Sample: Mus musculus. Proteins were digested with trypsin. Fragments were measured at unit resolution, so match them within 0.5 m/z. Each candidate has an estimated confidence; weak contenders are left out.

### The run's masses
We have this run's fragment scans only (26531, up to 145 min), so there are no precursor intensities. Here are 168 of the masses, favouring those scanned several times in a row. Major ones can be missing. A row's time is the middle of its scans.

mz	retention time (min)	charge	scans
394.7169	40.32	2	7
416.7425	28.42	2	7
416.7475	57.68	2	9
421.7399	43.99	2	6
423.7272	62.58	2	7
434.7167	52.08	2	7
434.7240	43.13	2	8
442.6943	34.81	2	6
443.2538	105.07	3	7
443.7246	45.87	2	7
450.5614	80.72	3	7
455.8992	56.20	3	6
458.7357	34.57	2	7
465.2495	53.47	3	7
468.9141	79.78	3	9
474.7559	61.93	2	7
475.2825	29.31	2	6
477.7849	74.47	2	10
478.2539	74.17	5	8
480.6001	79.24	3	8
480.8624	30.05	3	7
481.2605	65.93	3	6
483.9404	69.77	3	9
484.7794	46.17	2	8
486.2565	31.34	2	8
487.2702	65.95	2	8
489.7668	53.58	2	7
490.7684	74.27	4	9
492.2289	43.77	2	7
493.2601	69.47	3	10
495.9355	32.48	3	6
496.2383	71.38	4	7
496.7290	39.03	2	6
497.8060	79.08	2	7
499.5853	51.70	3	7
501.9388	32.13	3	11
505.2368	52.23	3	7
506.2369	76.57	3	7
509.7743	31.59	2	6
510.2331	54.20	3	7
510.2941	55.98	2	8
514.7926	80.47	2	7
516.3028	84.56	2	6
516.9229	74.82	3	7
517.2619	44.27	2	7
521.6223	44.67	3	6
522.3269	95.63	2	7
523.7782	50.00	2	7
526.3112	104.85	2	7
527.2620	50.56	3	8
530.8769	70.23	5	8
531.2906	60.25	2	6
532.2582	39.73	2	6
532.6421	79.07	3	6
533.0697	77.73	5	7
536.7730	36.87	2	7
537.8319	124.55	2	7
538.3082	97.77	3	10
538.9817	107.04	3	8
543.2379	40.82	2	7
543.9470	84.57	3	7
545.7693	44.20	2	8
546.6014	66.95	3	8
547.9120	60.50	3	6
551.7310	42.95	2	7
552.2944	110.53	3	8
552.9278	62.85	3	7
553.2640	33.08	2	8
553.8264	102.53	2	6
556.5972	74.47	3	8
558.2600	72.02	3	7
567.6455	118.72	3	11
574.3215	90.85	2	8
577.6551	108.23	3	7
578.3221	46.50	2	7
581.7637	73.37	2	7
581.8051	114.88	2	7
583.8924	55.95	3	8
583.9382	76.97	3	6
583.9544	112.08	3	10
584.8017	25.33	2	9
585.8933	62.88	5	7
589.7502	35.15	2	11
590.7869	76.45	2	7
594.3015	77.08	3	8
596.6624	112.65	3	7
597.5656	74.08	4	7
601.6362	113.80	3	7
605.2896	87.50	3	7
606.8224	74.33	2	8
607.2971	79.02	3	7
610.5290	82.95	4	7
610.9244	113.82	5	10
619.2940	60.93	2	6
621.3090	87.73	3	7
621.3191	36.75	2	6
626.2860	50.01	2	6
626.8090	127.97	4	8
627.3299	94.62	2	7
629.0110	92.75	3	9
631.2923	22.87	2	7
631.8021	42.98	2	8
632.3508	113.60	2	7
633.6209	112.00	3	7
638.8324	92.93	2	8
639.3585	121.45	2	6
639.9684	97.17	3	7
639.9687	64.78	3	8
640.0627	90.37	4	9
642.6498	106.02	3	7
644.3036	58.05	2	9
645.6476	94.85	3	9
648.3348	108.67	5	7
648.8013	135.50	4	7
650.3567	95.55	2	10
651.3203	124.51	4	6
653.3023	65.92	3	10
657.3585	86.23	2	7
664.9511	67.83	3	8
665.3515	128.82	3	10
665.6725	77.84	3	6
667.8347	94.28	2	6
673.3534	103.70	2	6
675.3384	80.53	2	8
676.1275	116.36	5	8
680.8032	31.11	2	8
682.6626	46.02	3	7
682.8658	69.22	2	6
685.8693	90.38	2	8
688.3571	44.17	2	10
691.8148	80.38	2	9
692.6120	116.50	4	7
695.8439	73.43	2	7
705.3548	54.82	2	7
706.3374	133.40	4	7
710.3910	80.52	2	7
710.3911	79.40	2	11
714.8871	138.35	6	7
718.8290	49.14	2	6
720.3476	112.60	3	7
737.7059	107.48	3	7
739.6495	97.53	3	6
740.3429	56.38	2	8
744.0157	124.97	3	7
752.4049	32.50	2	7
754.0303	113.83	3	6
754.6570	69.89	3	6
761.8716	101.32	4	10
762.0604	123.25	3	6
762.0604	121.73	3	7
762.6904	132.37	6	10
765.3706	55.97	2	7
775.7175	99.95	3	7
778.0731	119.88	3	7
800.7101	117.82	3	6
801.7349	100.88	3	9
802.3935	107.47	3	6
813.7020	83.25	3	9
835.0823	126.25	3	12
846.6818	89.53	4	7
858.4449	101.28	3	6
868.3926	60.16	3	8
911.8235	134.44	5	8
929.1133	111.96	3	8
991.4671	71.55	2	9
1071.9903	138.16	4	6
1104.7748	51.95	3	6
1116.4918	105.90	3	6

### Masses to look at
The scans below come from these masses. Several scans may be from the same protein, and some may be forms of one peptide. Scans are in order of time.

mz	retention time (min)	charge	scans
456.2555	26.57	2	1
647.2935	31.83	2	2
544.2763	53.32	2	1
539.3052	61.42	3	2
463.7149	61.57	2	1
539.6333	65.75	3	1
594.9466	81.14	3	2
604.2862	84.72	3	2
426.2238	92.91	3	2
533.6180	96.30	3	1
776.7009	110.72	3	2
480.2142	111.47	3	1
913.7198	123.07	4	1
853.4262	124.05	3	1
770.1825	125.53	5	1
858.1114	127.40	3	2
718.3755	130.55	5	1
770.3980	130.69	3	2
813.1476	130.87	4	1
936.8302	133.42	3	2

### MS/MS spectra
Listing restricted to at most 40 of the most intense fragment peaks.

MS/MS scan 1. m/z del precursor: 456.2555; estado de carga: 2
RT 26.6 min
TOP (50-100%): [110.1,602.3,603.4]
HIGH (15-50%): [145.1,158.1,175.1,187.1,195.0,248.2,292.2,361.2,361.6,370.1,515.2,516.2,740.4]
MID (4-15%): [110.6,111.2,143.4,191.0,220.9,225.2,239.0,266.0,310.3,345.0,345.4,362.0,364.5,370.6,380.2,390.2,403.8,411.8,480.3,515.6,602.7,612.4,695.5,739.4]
Candidate: ATHSGLGLR
Estimated probability: 80%
Protein: Neuropilin-1 (Nrp1, P97333), if the peptide is right
Fragment annotation: 110.1 [immonium H]; 145.1 [a2]; 158.1 [y1-NH3]; 175.1 [y1]; 310.3 [b3]; 370.1 [y7^2+]; 411.8 [y8-H2O^2+]; 515.2 [y5]; 602.3 [y6]; 739.4 [y7]

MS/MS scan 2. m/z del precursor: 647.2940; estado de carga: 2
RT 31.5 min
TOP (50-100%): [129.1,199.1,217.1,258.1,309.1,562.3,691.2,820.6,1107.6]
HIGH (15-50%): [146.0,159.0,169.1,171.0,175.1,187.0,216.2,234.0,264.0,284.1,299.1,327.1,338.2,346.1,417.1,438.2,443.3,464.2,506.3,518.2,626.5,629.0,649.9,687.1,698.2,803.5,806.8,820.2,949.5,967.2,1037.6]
Candidate: EGASEEETNLSK
Estimated probability: 99%
Protein: Carboxylesterase 1C (Ces1c, P23953)
Fragment annotation: 129.1 [y1-H2O]; 159.0 [a2]; 169.1 [b2-H2O]; 187.0 [b2]; 216.2 [y2-H2O]; 234.0 [y2]; 258.1 [b3]; 327.1 [b4-H2O]; 346.1 [y6^2+]; 562.3 [y5]; 691.2 [y6]; 820.6 [y7]; 949.5 [y8]; 1107.6 [y10]

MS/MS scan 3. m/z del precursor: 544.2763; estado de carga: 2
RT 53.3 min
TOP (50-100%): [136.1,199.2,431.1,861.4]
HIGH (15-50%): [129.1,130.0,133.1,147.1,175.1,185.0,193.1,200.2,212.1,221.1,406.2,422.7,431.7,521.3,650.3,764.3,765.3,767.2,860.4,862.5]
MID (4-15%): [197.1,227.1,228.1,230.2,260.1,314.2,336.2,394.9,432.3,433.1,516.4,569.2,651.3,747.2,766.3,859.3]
Candidate: LLPNEDC[Carbamidomethyl]VK
Estimated probability: 99%
Protein: Kallikrein 1-related peptidase b5 (Klk1b5, P15945)
Fragment annotation: 129.1 [y1-H2O]; 147.1 [y1]; 199.2 [a2]; 227.1 [b2]; 406.2 [y3]; 431.1 [y7^2+]; 521.3 [y4]; 650.3 [y5]; 747.2 [y6-NH3]; 764.3 [y6]; 861.4 [y7]; 862.5 [y7 isotope]

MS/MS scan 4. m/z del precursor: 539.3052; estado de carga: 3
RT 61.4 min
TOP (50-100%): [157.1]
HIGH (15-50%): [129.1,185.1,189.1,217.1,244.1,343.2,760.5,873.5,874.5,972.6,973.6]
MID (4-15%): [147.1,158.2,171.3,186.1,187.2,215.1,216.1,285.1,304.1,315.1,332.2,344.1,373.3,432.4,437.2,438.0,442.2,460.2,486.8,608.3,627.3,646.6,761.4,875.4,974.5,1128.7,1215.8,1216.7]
Candidate: AISESGVVINTNVGKK
Estimated probability: 99%
Protein: Carboxylesterase 1C (Ces1c, P23953)
Fragment annotation: 147.1 [y1]; 157.1 [a2]; 185.1 [b2]; 216.1 [y4^2+]; 244.1 [a3]; 332.2 [y3]; 373.3 [a4]; 437.2 [y8^2+]; 460.2 [a5]; 486.8 [y9^2+]; 608.3 [y12^2+]; 627.3 [b7-NH3]; 646.6 [y6]; 760.5 [y7]; 761.4 [y7 isotope]; 873.5 [y8]; 972.6 [y9]; 973.6 [y9 isotope]; 1128.7 [y11]; 1215.8 [y12]; 1216.7 [y12 isotope]

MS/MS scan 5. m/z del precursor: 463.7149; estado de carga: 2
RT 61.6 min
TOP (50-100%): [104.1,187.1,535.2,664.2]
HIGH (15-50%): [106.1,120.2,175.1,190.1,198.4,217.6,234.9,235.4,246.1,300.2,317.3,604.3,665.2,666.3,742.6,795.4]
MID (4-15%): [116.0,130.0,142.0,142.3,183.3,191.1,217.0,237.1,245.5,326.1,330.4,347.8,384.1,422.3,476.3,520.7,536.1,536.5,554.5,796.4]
Candidate: MMEAFAAR
Estimated probability: 99%
Protein: Cytohesin-4 (Cyth4, Q80YW0)
Fragment annotation: 120.2 [immonium F]; 175.1 [y1]; 234.9 [a2]; 246.1 [y2]; 300.2 [y3-NH3]; 317.3 [y3]; 535.2 [y5]; 536.1 [y5 isotope]; 664.2 [y6]; 665.2 [y6 isotope]; 795.4 [y7]

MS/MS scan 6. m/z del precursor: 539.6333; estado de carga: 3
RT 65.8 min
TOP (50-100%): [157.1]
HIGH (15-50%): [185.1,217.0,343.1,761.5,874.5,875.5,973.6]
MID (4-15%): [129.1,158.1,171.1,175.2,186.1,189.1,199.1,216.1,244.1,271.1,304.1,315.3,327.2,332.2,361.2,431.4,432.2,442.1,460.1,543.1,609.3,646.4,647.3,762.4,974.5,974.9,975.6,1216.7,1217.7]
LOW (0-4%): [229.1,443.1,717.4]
Against scan 4, this peptide measures about 0.98 Da heavier. The peaks in common include that scan's b2, y3 and y4^2+.
Candidate: AISESGVVINTN[Deamidated]VGKK
Estimated probability: 60%
Next best: AISESGVVIN[Deamidated]TNVGKK, 40%
Protein: Carboxylesterase 1C (Ces1c, P23953)
Fragment annotation (best match): 129.1 [y1-H2O]; 157.1 [a2]; 185.1 [b2]; 216.1 [y4^2+]; 244.1 [a3]; 332.2 [y3]; 431.4 [y4]; 460.1 [a5]; 717.4 [y14^2+]; 761.5 [y7]; 762.4 [y7 isotope]; 874.5 [y8]; 875.5 [y8 isotope]; 973.6 [y9]; 974.5 [y9 isotope]; 1216.7 [y12]; 1217.7 [y12 isotope]

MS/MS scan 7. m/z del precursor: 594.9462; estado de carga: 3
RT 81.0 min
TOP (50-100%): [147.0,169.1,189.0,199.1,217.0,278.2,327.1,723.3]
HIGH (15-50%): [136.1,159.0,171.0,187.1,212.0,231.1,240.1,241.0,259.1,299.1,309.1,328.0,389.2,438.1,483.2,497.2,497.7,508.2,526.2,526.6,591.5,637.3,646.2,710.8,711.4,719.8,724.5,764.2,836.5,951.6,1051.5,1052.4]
Compared with scan 2, the neutral mass is about 489.24 Da heavier. Recurring here: that scan's b2. Moved by the same mass: scan 2's y2 to 723.3 (y6 here), y5 to 1051.5 (y9 here).
Candidate: EGASEEETNLSKMVMK
Estimated probability: 99%
Protein: Carboxylesterase 1C (Ces1c, P23953)
Fragment annotation: 147.0 [y1]; 159.0 [a2]; 169.1 [b2-H2O]; 187.1 [b2]; 240.1 [b3-H2O]; 278.2 [y2]; 508.2 [y4]; 526.6 [y9^2+]; 719.8 [y12^2+]; 723.3 [y6]; 724.5 [y6 isotope]; 836.5 [y7]; 1051.5 [y9]; 1052.4 [y9 isotope]

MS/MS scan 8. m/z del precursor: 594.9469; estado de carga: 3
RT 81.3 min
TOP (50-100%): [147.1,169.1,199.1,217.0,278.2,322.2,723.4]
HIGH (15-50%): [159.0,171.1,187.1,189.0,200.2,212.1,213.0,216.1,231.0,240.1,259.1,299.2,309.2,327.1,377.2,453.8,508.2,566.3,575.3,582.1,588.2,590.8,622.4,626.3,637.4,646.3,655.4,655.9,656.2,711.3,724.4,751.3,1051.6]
The same precursor as scan 7 and at about the same time. The peaks in common include scan 7's b2, y1, y2, y4, y6 and y9.
Candidate: EGASEEETNLSKMVMK
Estimated probability: 99%
Protein: Carboxylesterase 1C (Ces1c, P23953)
Fragment annotation: 147.1 [y1]; 159.0 [a2]; 169.1 [b2-H2O]; 187.1 [b2]; 189.0 [y3^2+]; 240.1 [b3-H2O]; 278.2 [y2]; 327.1 [b4-H2O]; 377.2 [y3]; 508.2 [y4]; 590.8 [y10^2+]; 646.3 [y11-H2O^2+]; 655.4 [y11^2+]; 723.4 [y6]; 724.4 [y6 isotope]; 1051.6 [y9]

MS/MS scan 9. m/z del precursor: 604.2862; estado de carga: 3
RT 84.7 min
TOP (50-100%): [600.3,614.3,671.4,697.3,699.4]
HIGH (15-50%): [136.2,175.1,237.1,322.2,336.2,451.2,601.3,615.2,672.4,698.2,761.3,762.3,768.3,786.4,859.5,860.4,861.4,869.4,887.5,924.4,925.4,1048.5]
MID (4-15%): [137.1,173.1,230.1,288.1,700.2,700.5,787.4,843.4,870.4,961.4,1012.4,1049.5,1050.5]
Candidate: SLRDAGVSTYM[Oxidation]YEFR
Estimated probability: 99%
Protein: Carboxylesterase 1C (Ces1c, P23953)
Fragment annotation: 136.2 [immonium Y]; 173.1 [a2]; 175.1 [y1]; 237.1 [b4^2+]; 322.2 [y2]; 451.2 [y3]; 600.3 [b6]; 601.3 [b6 isotope]; 614.3 [y4]; 615.2 [y4 isotope]; 699.4 [b7]; 700.2 [b7 isotope]; 761.3 [y5]; 762.3 [y5 isotope]; 786.4 [b8]; 787.4 [b8 isotope]; 869.4 [b9-H2O]; 870.4 [b9-H2O isotope]; 887.5 [b9]; 924.4 [y6]; 1050.5 [b10]

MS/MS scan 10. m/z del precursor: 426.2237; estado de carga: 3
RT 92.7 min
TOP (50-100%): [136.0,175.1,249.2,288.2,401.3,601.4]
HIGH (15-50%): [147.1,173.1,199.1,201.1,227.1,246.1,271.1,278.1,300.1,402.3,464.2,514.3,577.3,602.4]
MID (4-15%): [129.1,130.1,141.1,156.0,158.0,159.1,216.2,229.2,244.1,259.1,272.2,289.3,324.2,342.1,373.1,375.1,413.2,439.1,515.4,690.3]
Candidate: MNEETASLLLR
Estimated probability: 99%
Protein: Carboxylesterase 1C (Ces1c, P23953)
Fragment annotation: 158.0 [y1-NH3]; 175.1 [y1]; 201.1 [y3^2+]; 246.1 [b2]; 288.2 [y2]; 373.1 [b7-H2O^2+]; 375.1 [b3]; 401.3 [y3]; 402.3 [y3 isotope]; 514.3 [y4]; 515.4 [y4 isotope]; 601.4 [y5]; 602.4 [y5 isotope]

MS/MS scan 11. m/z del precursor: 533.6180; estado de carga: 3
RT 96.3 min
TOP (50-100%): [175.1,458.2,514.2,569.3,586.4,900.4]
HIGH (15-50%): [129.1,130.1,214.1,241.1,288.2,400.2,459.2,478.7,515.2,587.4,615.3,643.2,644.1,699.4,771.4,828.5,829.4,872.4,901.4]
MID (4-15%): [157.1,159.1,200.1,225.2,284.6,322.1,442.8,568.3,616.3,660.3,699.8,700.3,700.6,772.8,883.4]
Candidate: RGWNEQELQGILR
Estimated probability: 99%
Protein: Dipeptidase 2 (Dpep2, Q8C255)
Fragment annotation: 129.1 [a1]; 157.1 [y1-H2O]; 159.1 [immonium W]; 175.1 [y1]; 214.1 [b2]; 288.2 [y2]; 322.1 [b5^2+]; 400.2 [b3]; 458.2 [y4]; 459.2 [y4 isotope]; 478.7 [y8^2+]; 514.2 [b4]; 515.2 [b4 isotope]; 568.3 [y5-H2O]; 569.3 [y5-NH3]; 586.4 [y5]; 587.4 [y5 isotope]; 615.3 [a5]; 643.2 [b5]; 699.4 [y6]; 771.4 [b6]; 828.5 [y7]; 829.4 [y7 isotope]; 900.4 [b7]; 901.4 [b7 isotope]

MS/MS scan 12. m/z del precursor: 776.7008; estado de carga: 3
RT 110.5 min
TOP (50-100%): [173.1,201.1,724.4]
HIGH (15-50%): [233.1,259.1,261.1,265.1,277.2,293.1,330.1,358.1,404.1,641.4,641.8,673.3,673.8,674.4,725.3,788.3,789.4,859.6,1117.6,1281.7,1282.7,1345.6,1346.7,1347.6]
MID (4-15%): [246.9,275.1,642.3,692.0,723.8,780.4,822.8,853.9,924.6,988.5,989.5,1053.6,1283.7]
Candidate: AEEYEFLTPMEEAPKGM[Oxidation]LAR
Estimated probability: 99%
Protein: Rho GDP-dissociation inhibitor 1 (Arhgdia, Q99PT1)
Fragment annotation: 173.1 [a2]; 201.1 [b2]; 330.1 [b3]; 673.8 [y12^2+]; 723.8 [y13^2+]; 780.4 [y14^2+]; 788.3 [y7]; 789.4 [y7 isotope]; 853.9 [y15^2+]; 859.6 [y8]; 988.5 [y9]; 1117.6 [y10]; 1345.6 [y12]

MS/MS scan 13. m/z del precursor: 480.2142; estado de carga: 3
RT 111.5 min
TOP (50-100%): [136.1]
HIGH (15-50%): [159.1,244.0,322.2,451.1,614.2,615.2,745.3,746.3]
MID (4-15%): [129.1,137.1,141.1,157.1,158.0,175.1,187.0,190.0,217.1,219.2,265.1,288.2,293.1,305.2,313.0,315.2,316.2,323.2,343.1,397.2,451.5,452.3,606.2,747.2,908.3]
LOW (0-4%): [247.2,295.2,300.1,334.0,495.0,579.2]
Relative to scan 9, this peptide measures about 372.22 Da lighter. The peaks in common include scan 9's y1, y2, y3 and y4.
Candidate: DAGVSTYMYEFR
Estimated probability: 99%
Protein: Carboxylesterase 1C (Ces1c, P23953)
Fragment annotation: 136.1 [immonium Y]; 157.1 [y1-H2O]; 158.0 [y1-NH3]; 159.1 [a2]; 175.1 [y1]; 187.0 [b2]; 244.0 [b3]; 305.2 [y2-NH3]; 315.2 [a4]; 322.2 [y2]; 343.1 [b4]; 451.1 [y3]; 614.2 [y4]; 615.2 [y4 isotope]; 745.3 [y5]; 908.3 [y6]

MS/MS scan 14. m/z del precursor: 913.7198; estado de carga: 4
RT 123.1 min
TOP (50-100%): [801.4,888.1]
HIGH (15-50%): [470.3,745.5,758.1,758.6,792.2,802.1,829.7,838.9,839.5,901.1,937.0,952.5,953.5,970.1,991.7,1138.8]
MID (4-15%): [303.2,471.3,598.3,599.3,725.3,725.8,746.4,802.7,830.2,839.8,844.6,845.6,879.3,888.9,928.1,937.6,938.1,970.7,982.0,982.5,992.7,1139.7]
Candidate: YRPSFVSDKRPQTVEGDHGDEIFFVFGAPLLK
Estimated probability: 90%
Protein: Carboxylesterase 1C (Ces1c, P23953)
Fragment annotation: 303.2 [b2-NH3]; 470.3 [y4]; 471.3 [y4 isotope]; 598.3 [y6]; 745.5 [y7]; 746.4 [y7 isotope]; 758.1 [b20^3+]; 801.4 [b21^3+]; 838.9 [b22^3+]; 844.6 [y8]; 845.6 [y8 isotope]; 888.1 [b23^3+]; 901.1 [y24^3+]; 937.0 [b24^3+]; 952.5 [b8]; 953.5 [b8 isotope]; 970.1 [b25^3+]; 982.5 [b17^2+]; 991.7 [y9]; 992.7 [y9 isotope]; 1138.8 [y10]; 1139.7 [y10 isotope]

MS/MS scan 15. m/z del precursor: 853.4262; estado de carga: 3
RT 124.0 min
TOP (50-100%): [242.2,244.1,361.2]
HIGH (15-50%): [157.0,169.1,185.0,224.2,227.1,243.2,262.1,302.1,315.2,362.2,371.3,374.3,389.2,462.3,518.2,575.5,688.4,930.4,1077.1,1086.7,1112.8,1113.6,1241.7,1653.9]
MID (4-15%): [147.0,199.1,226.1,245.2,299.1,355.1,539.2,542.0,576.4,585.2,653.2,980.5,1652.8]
Candidate: SPGFPEKYPNSLEC[Carbamidomethyl]TYIIFAPK
Estimated probability: 99%
Protein: Neuropilin-1 (Nrp1, P97333)
Fragment annotation: 157.0 [a2]; 185.0 [b2]; 224.2 [b3-H2O]; 226.1 [y2-H2O]; 227.1 [y2-NH3]; 242.2 [b3]; 244.1 [y2]; 315.2 [y3]; 371.3 [b4-H2O]; 389.2 [b4]; 462.3 [y4]; 575.5 [y5]; 688.4 [y6]; 1241.7 [y10]; 1652.8 [y14]

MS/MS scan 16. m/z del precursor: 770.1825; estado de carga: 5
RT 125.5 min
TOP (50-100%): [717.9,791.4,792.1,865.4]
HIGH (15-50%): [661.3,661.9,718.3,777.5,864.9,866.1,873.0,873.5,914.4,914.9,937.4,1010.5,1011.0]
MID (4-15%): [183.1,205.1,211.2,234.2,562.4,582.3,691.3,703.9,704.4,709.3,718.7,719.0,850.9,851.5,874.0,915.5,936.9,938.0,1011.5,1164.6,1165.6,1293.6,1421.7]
Compared with scan 2, the neutral mass is about 2553.30 Da heavier. Shared peaks include scan 2's y2, y5 and y6.
Candidate: RPQTVEGDHGDEIFFVFGAPLLKEGASEEETNLSK
Estimated probability: 90%
Protein: Carboxylesterase 1C (Ces1c, P23953)
Fragment annotation: 234.2 [y2]; 562.4 [y5]; 582.3 [b5]; 661.3 [b12^2+]; 691.3 [y6]; 717.9 [b13^2+]; 791.4 [b14^2+]; 864.9 [b15^2+]; 873.0 [y16^2+]; 914.9 [b16^2+]; 936.9 [y18^2+]; 938.0 [b26^3+]; 1010.5 [y19^2+]; 1164.6 [y11]; 1165.6 [y11 isotope]; 1293.6 [y12]; 1421.7 [y13]

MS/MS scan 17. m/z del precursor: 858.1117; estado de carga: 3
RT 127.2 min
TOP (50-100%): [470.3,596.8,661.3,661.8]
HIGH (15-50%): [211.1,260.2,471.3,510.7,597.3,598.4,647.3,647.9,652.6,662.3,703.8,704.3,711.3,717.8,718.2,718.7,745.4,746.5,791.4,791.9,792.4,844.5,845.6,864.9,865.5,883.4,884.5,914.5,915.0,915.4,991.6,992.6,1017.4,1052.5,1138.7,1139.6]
Relative to scan 14, this peptide measures about 1079.54 Da lighter. Recurring here: that scan's y4, y6, y7, y8, y9 and y10.
Candidate: RPQTVEGDHGDEIFFVFGAPLLK
Estimated probability: 99%
Protein: Carboxylesterase 1C (Ces1c, P23953)
Fragment annotation: 260.2 [y2]; 470.3 [y4]; 471.3 [y4 isotope]; 510.7 [b9^2+]; 596.8 [b11^2+]; 598.4 [y6]; 661.3 [b12^2+]; 711.3 [b6]; 718.2 [b13^2+]; 745.4 [y7]; 791.4 [b14^2+]; 844.5 [y8]; 845.6 [y15^2+]; 864.9 [b15^2+]; 883.4 [b8]; 884.5 [b8 isotope]; 914.5 [b16^2+]; 991.6 [y9]; 1138.7 [y10]; 1139.6 [y10 isotope]

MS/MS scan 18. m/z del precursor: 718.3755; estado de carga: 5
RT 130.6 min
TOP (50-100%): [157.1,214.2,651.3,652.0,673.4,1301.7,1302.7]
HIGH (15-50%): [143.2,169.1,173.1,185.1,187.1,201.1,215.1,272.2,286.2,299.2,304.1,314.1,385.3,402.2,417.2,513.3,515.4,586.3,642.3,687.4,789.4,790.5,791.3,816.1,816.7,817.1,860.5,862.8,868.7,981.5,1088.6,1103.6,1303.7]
Candidate: AAAITSDLLESLGRDGHFTLFAPTNEAFEKLPR
Estimated probability: 90%
Protein: Periostin (Postn, Q62009)
Fragment annotation: 143.2 [b2]; 157.1 [y1-H2O]; 214.2 [b3]; 272.2 [y2]; 299.2 [a4]; 385.3 [y3]; 513.3 [y4]; 515.4 [b6]; 642.3 [y5]; 651.3 [y11^2+]; 673.4 [y17^3+]; 789.4 [y6]; 790.5 [y6 isotope]; 817.1 [y14^2+]; 860.5 [y7]; 868.7 [y23^3+]; 1103.6 [y9]; 1301.7 [y11]; 1302.7 [y11 isotope]

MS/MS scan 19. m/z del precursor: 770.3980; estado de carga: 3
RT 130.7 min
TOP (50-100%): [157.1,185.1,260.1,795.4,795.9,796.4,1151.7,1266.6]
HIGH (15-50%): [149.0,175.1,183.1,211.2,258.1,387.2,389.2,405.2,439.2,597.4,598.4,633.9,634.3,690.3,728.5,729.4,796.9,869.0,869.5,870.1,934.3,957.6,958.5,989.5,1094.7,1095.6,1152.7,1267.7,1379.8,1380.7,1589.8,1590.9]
Candidate: ALMQEFPLIDGHNDMPLVLR
Estimated probability: 99%
Protein: Dipeptidase 2 (Dpep2, Q8C255)
Fragment annotation: 157.1 [a2 or y1-H2O]; 175.1 [y1]; 185.1 [b2]; 387.2 [y3]; 597.4 [y5]; 598.4 [y5 isotope]; 633.9 [y11^2+]; 690.3 [y12^2+]; 728.5 [y6]; 795.4 [y14^2+]; 869.5 [y15^2+]; 957.6 [y8]; 958.5 [y8 isotope]; 1094.7 [y9]; 1151.7 [y10]; 1152.7 [y10 isotope]; 1266.6 [y11]; 1267.7 [y11 isotope]; 1379.8 [y12]; 1589.8 [y14]; 1590.9 [y14 isotope]

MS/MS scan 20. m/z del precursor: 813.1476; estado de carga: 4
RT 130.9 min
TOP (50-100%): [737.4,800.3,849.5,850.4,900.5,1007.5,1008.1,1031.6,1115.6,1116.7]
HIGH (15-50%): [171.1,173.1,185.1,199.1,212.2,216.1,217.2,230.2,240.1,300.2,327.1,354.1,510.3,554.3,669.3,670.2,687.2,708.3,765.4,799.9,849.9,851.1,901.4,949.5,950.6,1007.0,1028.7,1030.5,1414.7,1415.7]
Candidate: no peptide assigned

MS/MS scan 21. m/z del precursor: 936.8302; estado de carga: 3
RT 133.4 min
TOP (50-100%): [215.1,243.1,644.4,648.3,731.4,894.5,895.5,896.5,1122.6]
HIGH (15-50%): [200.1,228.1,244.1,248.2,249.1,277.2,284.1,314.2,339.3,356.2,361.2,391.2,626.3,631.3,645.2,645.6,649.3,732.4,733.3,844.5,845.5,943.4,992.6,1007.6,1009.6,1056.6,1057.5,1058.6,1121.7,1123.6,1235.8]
Candidate: EILPLKISEDC[Carbamidomethyl]LYLNIYSPADLTK
Estimated probability: 90%
Protein: Carboxylesterase 1C (Ces1c, P23953)
Fragment annotation: 215.1 [a2]; 243.1 [b2]; 248.2 [y2]; 356.2 [b3]; 361.2 [y3]; 626.3 [y6-H2O]; 644.4 [y6]; 645.2 [y6 isotope]; 731.4 [y7]; 844.5 [b14^2+]; 894.5 [y8]; 992.6 [y17-H2O^2+]; 1007.6 [y9]; 1121.7 [y10]

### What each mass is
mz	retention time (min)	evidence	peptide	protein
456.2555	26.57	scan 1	ATHSGLGLR (uncertain)	Nrp1, if the peptide is right
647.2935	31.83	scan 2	EGASEEETNLSK	Ces1c
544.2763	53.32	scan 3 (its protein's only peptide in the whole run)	LLPNEDC[Carbamidomethyl]VK	Klk1b5 (rests on one peptide)
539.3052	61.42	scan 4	AISESGVVINTNVGKK	Ces1c
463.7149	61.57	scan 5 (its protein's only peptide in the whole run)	MMEAFAAR	Cyth4 (rests on one peptide)
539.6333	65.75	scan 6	AISESGVVINTN[Deamidated]VGKK (site uncertain)	Ces1c
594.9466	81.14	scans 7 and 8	EGASEEETNLSKMVMK	Ces1c
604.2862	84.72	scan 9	SLRDAGVSTYM[Oxidation]YEFR	Ces1c
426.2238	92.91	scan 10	MNEETASLLLR	Ces1c
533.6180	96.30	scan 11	RGWNEQELQGILR	Dpep2
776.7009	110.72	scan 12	AEEYEFLTPMEEAPKGM[Oxidation]LAR	Arhgdia
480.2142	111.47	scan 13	DAGVSTYMYEFR	Ces1c
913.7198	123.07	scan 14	YRPSFVSDKRPQTVEGDHGDEIFFVFGAPLLK	Ces1c
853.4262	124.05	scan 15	SPGFPEKYPNSLEC[Carbamidomethyl]TYIIFAPK	Nrp1
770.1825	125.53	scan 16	RPQTVEGDHGDEIFFVFGAPLLKEGASEEETNLSK	Ces1c
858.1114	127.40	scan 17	RPQTVEGDHGDEIFFVFGAPLLK	Ces1c
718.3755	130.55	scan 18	AAAITSDLLESLGRDGHFTLFAPTNEAFEKLPR	Postn
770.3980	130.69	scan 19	ALMQEFPLIDGHNDMPLVLR	Dpep2
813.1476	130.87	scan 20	not assigned	-
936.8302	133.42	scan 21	EILPLKISEDC[Carbamidomethyl]LYLNIYSPADLTK	Ces1c

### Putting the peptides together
- Scans 2, 4, 6, 7, 8, 9, 10, 13, 14, 16, 17 and 21: 10 peptides of Carboxylesterase 1C (Ces1c, P23953). These scans cover residues 106-129, 243-258, 360-370 and 423-485 of its 554 residues.
- Scans 11 and 19: 2 peptides of Dipeptidase 2 (Dpep2, Q8C255). These scans cover residues 80-99 and 380-392 of its 478 residues.